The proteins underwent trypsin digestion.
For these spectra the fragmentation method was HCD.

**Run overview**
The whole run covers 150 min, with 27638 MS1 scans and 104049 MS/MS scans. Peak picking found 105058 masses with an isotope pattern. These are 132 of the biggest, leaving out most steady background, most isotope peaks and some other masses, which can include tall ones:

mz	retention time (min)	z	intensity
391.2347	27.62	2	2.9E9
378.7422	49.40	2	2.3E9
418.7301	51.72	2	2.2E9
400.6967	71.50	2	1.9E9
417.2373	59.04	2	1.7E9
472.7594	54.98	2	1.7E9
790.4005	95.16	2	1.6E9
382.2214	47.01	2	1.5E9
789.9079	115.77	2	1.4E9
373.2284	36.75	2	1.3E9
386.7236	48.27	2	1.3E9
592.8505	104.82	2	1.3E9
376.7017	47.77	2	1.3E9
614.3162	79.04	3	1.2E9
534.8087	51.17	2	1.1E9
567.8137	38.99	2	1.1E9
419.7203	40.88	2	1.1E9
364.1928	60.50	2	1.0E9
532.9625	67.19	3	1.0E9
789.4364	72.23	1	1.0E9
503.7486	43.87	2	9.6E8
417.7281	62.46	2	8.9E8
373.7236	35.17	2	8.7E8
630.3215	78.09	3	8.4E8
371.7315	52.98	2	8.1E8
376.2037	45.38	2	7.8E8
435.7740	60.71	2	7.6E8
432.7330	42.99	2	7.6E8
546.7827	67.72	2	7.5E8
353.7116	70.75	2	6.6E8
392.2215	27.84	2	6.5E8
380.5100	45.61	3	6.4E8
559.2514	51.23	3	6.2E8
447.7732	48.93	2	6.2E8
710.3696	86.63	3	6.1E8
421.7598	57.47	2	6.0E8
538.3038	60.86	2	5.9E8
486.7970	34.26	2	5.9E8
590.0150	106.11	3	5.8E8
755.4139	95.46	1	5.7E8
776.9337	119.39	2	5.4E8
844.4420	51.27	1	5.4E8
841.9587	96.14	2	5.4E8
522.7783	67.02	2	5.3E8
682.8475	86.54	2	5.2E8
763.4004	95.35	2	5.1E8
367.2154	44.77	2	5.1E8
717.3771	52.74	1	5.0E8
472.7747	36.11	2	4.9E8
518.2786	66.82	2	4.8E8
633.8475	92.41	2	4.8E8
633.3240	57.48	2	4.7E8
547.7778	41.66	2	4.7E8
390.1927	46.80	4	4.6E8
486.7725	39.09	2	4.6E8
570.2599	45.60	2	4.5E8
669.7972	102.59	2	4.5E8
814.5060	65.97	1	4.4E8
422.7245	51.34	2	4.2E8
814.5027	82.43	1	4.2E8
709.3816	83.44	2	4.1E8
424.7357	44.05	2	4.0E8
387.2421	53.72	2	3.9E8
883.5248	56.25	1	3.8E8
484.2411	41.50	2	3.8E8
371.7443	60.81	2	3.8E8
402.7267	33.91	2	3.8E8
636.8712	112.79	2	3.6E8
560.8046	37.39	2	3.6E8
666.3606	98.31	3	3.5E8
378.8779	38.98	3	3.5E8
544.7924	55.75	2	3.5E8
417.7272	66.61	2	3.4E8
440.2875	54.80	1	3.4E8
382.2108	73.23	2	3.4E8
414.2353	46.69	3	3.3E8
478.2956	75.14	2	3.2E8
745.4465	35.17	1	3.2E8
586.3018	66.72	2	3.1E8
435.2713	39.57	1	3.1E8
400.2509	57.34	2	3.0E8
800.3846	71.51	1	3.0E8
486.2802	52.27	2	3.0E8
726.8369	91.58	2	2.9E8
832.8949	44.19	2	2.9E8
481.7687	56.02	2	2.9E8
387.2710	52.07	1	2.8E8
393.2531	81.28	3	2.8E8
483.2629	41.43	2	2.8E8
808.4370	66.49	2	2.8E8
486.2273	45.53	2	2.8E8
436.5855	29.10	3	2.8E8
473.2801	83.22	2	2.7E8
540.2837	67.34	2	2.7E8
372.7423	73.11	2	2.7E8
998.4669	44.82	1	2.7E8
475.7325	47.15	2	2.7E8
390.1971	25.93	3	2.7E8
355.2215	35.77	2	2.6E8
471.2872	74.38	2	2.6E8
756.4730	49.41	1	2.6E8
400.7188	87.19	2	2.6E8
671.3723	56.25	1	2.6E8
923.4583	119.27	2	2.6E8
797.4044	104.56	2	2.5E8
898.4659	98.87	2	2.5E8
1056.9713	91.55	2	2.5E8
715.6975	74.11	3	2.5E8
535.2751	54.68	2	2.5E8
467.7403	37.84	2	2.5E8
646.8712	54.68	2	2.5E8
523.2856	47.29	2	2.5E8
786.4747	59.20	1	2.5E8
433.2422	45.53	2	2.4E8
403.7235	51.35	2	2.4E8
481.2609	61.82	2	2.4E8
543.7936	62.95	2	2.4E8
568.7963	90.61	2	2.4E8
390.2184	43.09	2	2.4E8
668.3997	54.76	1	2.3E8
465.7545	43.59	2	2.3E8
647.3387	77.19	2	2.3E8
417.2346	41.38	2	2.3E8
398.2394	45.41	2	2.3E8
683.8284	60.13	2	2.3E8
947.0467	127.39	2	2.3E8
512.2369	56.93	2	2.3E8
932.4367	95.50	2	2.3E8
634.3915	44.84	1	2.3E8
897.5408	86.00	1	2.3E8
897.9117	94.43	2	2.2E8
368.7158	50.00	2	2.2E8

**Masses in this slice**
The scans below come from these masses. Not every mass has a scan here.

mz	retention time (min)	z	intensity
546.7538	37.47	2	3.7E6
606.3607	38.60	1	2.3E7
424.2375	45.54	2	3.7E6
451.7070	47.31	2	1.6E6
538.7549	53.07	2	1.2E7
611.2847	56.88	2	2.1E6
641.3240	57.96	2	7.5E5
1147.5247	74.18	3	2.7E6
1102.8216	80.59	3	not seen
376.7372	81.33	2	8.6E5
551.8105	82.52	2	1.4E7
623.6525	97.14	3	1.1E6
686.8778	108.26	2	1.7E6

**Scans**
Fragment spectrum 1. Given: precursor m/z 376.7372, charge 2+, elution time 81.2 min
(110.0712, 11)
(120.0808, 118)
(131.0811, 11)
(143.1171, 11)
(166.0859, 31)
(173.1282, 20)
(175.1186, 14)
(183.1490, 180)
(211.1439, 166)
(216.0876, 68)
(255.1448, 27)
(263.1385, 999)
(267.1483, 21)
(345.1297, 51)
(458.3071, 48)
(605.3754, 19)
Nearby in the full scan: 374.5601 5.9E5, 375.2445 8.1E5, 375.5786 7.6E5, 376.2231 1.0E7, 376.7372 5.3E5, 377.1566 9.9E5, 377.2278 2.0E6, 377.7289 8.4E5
Explained peaks: 255.1448 is y2 +HV, 131.0811 is a2, 110.0712 is Imm-H
Call: ASLLLHV [0.25] or another sequence or form [0.75]

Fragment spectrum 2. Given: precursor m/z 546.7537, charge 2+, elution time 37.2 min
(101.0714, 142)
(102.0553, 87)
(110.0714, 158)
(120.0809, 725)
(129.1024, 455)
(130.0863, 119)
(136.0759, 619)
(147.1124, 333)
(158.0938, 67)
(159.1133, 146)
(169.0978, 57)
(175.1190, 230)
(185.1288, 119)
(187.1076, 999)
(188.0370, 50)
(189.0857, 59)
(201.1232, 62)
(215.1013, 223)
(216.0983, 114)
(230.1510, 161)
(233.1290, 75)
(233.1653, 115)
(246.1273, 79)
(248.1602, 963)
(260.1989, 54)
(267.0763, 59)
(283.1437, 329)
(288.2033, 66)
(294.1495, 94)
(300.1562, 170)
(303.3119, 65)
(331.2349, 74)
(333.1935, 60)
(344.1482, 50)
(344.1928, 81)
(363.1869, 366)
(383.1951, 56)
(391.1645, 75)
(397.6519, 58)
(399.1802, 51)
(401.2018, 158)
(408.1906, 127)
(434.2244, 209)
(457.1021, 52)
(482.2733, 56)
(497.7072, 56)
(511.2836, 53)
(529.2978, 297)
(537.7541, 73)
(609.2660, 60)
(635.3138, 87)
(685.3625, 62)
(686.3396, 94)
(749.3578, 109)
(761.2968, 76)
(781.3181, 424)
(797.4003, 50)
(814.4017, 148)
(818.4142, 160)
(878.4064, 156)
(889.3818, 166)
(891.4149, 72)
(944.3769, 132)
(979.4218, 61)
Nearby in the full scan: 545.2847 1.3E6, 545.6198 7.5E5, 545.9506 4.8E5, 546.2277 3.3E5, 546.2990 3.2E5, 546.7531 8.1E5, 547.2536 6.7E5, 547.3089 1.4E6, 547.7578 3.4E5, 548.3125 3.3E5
Explained peaks: 147.1124 is y1 +K, 294.1495 is y2 +M[Oxidation], 408.1906 is y3 +N, 635.3138 is y5 +NL, 749.3578 is y6 +N, 878.4064 is y7 +E, 215.1013 is b2 +DV, 344.1482 is b3 +E, 129.1024 is y1-H2O, 130.0863 is y1-NH3, 230.1510 is y2-CH4SO, 344.1928 is y3-CH4SO, 391.1645 is y3-NH3, 685.3625 is y6-CH4SO, 814.4017 is y7-CH4SO, 187.1076 is a2, 537.7541 is parent-H2O²⁺, 102.0553 is Imm-E
Call: DVENNLNM[Oxidation]K [0.99]

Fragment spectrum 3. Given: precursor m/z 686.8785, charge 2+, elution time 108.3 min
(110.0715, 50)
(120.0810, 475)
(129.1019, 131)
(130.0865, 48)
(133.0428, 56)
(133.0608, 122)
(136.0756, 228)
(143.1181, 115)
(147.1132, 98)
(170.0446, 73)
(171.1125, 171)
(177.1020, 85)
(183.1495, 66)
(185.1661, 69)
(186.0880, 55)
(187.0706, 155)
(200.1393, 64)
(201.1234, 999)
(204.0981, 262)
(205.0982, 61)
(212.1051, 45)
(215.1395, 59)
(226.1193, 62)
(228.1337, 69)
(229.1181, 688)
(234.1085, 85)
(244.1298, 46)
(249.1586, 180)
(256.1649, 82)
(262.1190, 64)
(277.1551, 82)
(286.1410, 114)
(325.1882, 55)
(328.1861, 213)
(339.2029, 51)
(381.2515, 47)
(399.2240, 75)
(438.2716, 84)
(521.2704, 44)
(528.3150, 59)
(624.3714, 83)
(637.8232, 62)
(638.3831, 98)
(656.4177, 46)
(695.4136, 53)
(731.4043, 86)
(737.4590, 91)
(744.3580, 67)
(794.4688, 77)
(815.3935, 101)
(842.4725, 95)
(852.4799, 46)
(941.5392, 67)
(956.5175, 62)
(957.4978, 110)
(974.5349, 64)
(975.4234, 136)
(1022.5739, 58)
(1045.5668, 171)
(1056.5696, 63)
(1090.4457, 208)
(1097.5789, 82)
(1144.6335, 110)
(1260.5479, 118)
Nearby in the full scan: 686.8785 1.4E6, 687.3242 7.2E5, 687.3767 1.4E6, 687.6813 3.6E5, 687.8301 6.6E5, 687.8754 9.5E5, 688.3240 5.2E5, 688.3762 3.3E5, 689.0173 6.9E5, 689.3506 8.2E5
Explained peaks: 204.0981 is y2 +NA, 521.2704 is y5 +LGF, 731.4043 is y7 +PI, 974.5349 is y9 +DK, 1045.5668 is y10 +A, 1144.6335 is y11 +V, 229.1181 is b2 +DI, 328.1861 is b3 +V, 399.2240 is b4 +A, 852.4799 is b8, 186.0880 is y2-H2O, 187.0706 is y2-NH3, 842.4725 is y8-NH3, 956.5175 is y9-H2O, 957.4978 is y9-NH3, 201.1234 is a2, 143.1181 is internal VA-CO, 171.1125 is internal VA, 177.1020 is internal GF-CO, 205.0982 is internal GF, 244.1298 is internal DK, 262.1190 is internal FN, 286.1410 is internal VAD, 381.2515 is internal PILG, 528.3150 is internal PILGF, 120.0810 is Imm-F
Call: DIVADKPILGFNA [0.99]

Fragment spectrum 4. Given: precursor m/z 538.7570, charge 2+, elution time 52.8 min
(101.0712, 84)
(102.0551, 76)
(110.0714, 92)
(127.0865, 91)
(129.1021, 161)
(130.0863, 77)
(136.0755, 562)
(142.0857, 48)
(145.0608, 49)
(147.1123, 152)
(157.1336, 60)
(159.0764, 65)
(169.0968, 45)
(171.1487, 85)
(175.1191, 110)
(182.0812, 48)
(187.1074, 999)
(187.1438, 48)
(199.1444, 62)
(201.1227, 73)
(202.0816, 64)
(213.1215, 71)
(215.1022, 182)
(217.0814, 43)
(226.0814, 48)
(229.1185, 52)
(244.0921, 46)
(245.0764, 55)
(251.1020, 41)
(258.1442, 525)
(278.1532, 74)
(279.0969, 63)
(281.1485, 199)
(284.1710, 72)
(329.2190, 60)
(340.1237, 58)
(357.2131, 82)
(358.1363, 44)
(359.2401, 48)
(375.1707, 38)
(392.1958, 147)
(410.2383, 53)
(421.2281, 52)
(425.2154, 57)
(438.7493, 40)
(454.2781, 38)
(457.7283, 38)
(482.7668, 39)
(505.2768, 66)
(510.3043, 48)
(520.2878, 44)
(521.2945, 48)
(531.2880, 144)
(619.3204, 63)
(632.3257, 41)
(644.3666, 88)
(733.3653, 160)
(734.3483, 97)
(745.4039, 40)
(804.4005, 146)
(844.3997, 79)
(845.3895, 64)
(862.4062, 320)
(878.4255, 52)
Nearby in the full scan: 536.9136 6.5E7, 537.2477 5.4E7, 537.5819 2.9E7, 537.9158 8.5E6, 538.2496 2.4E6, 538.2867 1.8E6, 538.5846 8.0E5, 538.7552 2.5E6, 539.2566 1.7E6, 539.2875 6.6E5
Against scan 2, the neutral mass is about 15.99 Da lighter. The peaks in common include that scan's b2 and y1. Shifted by that mass: that scan's y2 to 278.1532, y3 to 392.1958, y5 to 619.3204, y6 to 733.3653, y7 to 862.4062.
Explained peaks: 147.1123 is y1 +K, 278.1532 is y2 +M, 392.1958 is y3 +N, 505.2768 is y4 +L, 619.3204 is y5 +N, 733.3653 is y6 +N, 862.4062 is y7 +E, 215.1022 is b2 +DV, 129.1021 is y1-H2O, 130.0863 is y1-NH3, 375.1707 is y3-NH3, 844.3997 is y7-H2O, 187.1074 is a2, 340.1237 is internal ENN-H2O, 358.1363 is internal ENN, 102.0551 is Imm-E
Call: DVENNLNMK [0.99]

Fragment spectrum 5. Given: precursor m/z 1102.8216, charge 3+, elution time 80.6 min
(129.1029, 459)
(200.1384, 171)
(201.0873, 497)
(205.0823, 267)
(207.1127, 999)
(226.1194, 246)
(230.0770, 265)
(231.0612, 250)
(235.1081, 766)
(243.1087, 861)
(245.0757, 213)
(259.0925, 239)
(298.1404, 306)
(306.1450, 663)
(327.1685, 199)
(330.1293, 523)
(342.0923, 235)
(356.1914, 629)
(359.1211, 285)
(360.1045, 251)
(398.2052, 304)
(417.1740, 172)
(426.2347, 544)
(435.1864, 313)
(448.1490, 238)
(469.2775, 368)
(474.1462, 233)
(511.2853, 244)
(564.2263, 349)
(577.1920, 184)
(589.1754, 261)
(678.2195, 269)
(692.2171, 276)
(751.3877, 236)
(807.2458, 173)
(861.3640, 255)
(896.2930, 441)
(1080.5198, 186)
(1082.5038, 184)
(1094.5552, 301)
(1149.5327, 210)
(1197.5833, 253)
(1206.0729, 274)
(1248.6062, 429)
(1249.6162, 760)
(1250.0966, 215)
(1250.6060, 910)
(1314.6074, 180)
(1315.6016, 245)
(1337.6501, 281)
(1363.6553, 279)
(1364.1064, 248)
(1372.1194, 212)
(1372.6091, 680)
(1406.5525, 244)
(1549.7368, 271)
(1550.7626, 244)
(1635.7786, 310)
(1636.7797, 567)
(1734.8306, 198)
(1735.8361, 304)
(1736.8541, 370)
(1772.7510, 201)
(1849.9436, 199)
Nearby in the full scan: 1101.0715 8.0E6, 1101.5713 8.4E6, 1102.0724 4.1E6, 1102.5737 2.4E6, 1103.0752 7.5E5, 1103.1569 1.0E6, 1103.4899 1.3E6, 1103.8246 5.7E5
Explained peaks: 205.0823 is y2 +DA, 678.2195 is y6, 896.2930 is y8 +SM, 1406.5525 is y13, 235.1081 is b2 +SF, 306.1450 is b3 +A, 435.1864 is b4 +E, 564.2263 is b5 +E, 861.3640 is b8 +PEA, 1314.6074 is b12, 1772.7510 is b16, 1149.5327 is b21²⁺, 1206.0729 is b22²⁺ +I, 1249.6162 is b23²⁺ +S, 1372.1194 is b25²⁺ +MN, 417.1740 is b4-H2O, 1197.5833 is b22-NH3²⁺, 1363.6553 is b25-NH3²⁺, 207.1127 is a2, 298.1404 is internal PEA, 330.1293 is internal AEE, 342.0923 is internal DED-H2O, 359.1211 is internal NDE, 360.1045 is internal DED, 398.2052 is internal PQTA, 426.2347 is internal PEAK, 448.1490 is internal SMND, 474.1462 is internal NDED, 511.2853 is internal PQTAI, 1315.6016 is b12 M+1
Call: SFAEEPEAKPEVAEEEKPQTAISMNDEDDA [0.90]

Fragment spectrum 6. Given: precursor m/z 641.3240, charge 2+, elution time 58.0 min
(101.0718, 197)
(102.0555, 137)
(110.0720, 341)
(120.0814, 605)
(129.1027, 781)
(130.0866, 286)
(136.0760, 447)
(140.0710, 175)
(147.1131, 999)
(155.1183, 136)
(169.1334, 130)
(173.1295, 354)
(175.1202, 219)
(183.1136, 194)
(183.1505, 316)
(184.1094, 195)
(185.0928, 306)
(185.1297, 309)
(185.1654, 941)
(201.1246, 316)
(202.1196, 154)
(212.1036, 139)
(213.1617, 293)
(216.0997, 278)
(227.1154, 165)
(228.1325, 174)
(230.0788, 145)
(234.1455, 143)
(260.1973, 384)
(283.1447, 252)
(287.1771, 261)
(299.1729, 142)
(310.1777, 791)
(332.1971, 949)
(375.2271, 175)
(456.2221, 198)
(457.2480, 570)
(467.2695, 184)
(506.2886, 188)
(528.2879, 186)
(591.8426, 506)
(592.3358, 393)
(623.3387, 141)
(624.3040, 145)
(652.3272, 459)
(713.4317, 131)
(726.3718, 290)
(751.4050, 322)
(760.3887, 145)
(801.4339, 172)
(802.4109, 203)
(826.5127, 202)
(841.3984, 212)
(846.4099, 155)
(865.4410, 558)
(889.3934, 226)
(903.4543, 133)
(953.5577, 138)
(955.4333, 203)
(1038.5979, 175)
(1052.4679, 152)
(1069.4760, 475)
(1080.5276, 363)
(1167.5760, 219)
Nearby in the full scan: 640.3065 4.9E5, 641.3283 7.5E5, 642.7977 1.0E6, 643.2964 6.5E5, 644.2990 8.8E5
Explained peaks: 147.1131 is y1 +K, 260.1973 is y2 +L, 375.2271 is y3 +D, 652.3272 is y5 +NY, 751.4050 is y6 +V, 865.4410 is y7 +N, 1080.5276 is y9 +SQ, 1167.5760 is y10 +S, 201.1246 is b2 +LS, 129.1027 is y1-H2O, 130.0866 is y1-NH3, 183.1136 is b2-H2O, 889.3934 is b8-NH3, 173.1295 is a2, 456.2221 is internal QNVN, 101.0718 is Imm-Q, 136.0760 is Imm-Y
Call: LSSQNVNYDLK selected as M+1 [0.90]

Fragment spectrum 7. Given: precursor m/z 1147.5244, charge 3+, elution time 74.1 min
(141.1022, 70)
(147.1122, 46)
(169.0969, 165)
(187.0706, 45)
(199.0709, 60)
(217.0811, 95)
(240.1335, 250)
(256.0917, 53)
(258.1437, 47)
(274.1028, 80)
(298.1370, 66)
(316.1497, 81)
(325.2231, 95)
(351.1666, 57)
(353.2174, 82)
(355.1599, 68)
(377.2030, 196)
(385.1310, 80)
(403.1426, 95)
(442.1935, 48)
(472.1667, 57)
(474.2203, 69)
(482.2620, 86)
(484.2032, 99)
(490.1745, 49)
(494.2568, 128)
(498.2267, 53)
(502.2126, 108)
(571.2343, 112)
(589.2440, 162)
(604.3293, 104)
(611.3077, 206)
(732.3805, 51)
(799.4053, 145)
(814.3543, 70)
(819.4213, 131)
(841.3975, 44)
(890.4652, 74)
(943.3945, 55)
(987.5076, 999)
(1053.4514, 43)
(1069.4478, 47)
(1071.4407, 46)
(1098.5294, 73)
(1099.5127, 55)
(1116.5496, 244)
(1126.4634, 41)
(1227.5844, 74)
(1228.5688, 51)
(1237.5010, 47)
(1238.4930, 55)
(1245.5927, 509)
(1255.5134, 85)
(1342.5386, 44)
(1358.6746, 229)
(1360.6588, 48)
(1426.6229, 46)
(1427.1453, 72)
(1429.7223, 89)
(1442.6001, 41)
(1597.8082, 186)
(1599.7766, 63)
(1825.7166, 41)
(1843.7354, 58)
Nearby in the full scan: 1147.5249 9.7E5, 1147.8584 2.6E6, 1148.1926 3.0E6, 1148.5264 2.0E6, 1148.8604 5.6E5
Explained peaks: 147.1122 is y1 +K, 377.2030 is y3 +TE, 604.3293 is y5 +NI, 732.3805 is y6 +Q, 819.4213 is y7 +S, 987.5076 is y9 +PA, 494.2568 is y9²⁺, 1116.5496 is y10 +E, 1245.5927 is y11 +E, 1358.6746 is y12 +I, 1429.7223 is y13 +A, 1597.8082 is y15 +PA, 799.4053 is y15²⁺, 187.0706 is b2 +GE, 274.1028 is b3 +S, 403.1426 is b4 +E, 502.2126 is b5 +V, 589.2440 is b6 +S, 814.3543 is b8 +PQ, 943.3945 is b9 +E, 1442.6001 is b13, 1843.7354 is b17, 258.1437 is y2-H2O, 1098.5294 is y10-H2O, 1099.5127 is y10-NH3, 1227.5844 is y11-H2O, 1228.5688 is y11-NH3, 256.0917 is b3-H2O, 385.1310 is b4-H2O, 484.2032 is b5-H2O, 571.2343 is b6-H2O, 1053.4514 is b10-H2O, 474.2203 is a5, 141.1022 is internal PA-CO, 169.0969 is internal PA, 199.0709 is internal ES-H2O, 217.0811 is internal ES, 240.1335 is internal PAA, 298.1370 is internal EPA, 316.1497 is internal SEV, 353.2174 is internal PAAI, 355.1599 is internal PQE, 442.1935 is internal SPQE, 482.2620 is internal PAAIE, 498.2267 is internal PASQN
Call: GESEVSPQEQNQEQGSEPAAIEEPASQNITEK [0.99]

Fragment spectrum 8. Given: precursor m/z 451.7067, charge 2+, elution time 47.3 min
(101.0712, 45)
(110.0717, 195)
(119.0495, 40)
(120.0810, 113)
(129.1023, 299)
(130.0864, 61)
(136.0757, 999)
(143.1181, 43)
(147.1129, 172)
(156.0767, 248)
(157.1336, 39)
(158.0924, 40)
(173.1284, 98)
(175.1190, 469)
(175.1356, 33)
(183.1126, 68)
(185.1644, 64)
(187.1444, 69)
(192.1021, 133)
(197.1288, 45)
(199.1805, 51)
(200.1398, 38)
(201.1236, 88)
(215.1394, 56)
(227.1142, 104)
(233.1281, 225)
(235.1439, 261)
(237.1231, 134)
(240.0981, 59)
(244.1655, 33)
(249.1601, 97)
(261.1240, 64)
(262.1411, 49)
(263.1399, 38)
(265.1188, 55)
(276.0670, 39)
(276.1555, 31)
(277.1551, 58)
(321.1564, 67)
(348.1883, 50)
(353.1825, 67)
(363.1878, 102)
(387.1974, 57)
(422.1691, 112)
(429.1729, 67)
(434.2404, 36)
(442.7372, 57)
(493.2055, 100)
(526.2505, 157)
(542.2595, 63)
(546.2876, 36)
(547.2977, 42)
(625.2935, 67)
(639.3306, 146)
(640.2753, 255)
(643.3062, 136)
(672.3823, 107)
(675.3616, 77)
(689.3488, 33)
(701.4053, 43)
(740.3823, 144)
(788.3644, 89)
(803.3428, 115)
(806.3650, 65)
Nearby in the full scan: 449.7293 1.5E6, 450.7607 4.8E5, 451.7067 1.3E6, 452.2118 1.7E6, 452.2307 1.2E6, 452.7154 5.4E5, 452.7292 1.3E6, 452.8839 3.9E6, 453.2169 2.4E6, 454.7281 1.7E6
Explained peaks: 147.1129 is y1 +K, 262.1411 is y2 +D, 422.1691 is y3 +C[Carbamidomethyl], 493.2055 is y4 +A, 640.2753 is y5 +F, 803.3428 is y6 +Y, 263.1399 is b2 +VY, 129.1023 is y1-H2O, 130.0864 is y1-NH3, 235.1439 is a2, 120.0810 is Imm-F, 136.0757 is Imm-Y
Call: VYFAC[Carbamidomethyl]DK [0.99]

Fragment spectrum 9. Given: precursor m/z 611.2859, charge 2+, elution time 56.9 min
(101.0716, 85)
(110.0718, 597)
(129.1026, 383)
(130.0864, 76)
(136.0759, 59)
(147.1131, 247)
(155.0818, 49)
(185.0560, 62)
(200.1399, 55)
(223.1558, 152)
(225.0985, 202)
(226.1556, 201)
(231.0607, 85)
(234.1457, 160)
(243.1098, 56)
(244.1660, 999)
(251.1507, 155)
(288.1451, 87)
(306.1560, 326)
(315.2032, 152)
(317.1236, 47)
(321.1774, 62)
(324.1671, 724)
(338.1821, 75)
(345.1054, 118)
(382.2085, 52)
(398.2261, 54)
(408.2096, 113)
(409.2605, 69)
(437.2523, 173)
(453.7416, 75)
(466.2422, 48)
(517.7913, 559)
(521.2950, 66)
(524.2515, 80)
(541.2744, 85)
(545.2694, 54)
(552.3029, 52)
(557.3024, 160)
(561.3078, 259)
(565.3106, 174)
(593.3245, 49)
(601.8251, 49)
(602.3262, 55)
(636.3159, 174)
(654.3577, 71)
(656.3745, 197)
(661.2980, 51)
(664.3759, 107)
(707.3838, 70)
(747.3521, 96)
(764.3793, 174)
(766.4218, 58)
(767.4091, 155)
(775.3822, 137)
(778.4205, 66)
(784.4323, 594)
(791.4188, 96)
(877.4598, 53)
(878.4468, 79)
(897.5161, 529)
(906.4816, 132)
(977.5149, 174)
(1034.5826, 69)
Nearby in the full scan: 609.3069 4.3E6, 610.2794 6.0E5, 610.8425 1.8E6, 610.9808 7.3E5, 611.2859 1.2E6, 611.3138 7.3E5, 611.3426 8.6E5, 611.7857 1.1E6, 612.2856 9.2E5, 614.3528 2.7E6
Explained peaks: 147.1131 is y1 +K, 234.1457 is y2 +S, 321.1774 is y3 +S, 408.2096 is y4 +S, 521.2950 is y5 +L, 636.3159 is y6 +D, 764.3793 is y7 +Q, 877.4598 is y8 +L, 231.0607 is b2 +DD, 345.1054 is b3 +N, 129.1026 is y1-H2O, 130.0864 is y1-NH3, 747.3521 is y7-NH3, 101.0716 is Imm-Q
Call: DDNLQDLSSSK [0.90]

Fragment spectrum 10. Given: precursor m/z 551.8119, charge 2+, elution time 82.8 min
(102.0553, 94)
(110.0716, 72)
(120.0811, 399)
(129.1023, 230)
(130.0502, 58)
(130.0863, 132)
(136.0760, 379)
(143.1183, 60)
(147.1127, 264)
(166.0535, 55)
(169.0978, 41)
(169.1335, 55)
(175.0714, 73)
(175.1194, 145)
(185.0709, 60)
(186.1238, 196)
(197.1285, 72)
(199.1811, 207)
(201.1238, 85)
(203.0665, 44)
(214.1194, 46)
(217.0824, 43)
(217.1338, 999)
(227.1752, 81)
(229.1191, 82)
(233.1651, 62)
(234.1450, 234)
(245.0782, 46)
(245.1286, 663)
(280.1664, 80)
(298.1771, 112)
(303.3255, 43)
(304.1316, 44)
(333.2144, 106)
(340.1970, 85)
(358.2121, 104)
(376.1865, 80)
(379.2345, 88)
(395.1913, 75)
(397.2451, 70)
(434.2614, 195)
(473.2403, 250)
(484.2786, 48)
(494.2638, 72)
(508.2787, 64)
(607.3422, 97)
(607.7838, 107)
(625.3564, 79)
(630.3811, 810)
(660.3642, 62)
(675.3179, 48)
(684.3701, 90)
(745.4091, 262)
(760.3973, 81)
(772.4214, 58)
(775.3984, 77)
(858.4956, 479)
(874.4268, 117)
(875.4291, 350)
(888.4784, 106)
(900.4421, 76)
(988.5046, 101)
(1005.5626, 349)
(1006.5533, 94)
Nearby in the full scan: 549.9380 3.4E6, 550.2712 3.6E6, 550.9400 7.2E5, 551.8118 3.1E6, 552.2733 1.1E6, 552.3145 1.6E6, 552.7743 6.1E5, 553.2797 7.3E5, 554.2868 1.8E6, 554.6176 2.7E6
Explained peaks: 147.1127 is y1 +K, 234.1450 is y2 +S, 333.2144 is y3 +V, 434.2614 is y4 +T, 630.3811 is y6 +PV, 745.4091 is y7 +D, 858.4956 is y8 +L, 1005.5626 is y9 +F, 245.1286 is b2 +PF, 358.2121 is b3 +L, 473.2403 is b4 +D, 129.1023 is y1-H2O, 130.0863 is y1-NH3, 217.1338 is a2, 169.1335 is internal PV-CO, 197.1285 is internal PV, 201.1238 is internal VT, 229.1191 is internal LD, 280.1664 is internal PVT-H2O, 298.1771 is internal PVT, 376.1865 is internal FLD, 397.2451 is internal PVTV, 484.2786 is internal PVTVS, 120.0811 is Imm-F
Call: PFLDPVTVSK [0.99]

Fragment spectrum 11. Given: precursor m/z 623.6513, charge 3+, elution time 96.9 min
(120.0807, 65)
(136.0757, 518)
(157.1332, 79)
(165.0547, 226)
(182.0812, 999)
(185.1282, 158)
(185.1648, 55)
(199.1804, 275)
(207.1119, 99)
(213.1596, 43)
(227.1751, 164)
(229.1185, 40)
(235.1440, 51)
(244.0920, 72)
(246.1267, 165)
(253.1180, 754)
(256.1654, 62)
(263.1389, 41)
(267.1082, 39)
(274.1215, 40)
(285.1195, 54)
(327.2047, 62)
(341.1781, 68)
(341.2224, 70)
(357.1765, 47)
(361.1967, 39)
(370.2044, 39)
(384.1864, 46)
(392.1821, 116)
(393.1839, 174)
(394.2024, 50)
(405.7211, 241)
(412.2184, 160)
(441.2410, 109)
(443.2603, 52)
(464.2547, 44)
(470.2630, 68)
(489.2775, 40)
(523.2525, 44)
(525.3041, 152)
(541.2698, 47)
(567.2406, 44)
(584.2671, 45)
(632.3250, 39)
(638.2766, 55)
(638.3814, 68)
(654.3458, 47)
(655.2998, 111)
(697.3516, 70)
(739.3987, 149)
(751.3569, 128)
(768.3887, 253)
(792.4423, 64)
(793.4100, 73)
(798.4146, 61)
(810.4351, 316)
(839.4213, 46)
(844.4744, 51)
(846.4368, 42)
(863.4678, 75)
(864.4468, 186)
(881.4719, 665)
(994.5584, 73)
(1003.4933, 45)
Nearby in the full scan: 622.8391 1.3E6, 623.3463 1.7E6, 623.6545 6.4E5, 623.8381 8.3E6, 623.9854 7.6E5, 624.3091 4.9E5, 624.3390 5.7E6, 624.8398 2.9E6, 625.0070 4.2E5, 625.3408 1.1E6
Explained peaks: 489.2775 is y4, 1003.4933 is y8, 798.4146 is y14²⁺, 274.1215 is b2 +C[Carbamidomethyl]L, 846.4368 is y15-NH3²⁺, 541.2698 is b5-H2O, 839.4213 is b15-NH3²⁺, 246.1267 is a2
Call: C[Carbamidomethyl]LATLLGHNDWVSQVR [0.25] or another sequence or form [0.75]

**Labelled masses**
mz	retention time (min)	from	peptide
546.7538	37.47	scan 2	DVENNLNM[Oxidation]K
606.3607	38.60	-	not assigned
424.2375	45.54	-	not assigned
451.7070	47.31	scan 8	VYFAC[Carbamidomethyl]DK
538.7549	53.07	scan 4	DVENNLNMK
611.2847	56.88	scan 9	DDNLQDLSSSK
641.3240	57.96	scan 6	LSSQNVNYDLK selected as M+1
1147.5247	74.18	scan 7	GESEVSPQEQNQEQGSEPAAIEEPASQNITEK
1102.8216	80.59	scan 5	SFAEEPEAKPEVAEEEKPQTAISMNDEDDA
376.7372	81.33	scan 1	ASLLLHV (only a guess)
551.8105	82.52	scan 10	PFLDPVTVSK
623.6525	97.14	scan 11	C[Carbamidomethyl]LATLLGHNDWVSQVR (only a guess)
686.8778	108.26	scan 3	DIVADKPILGFNA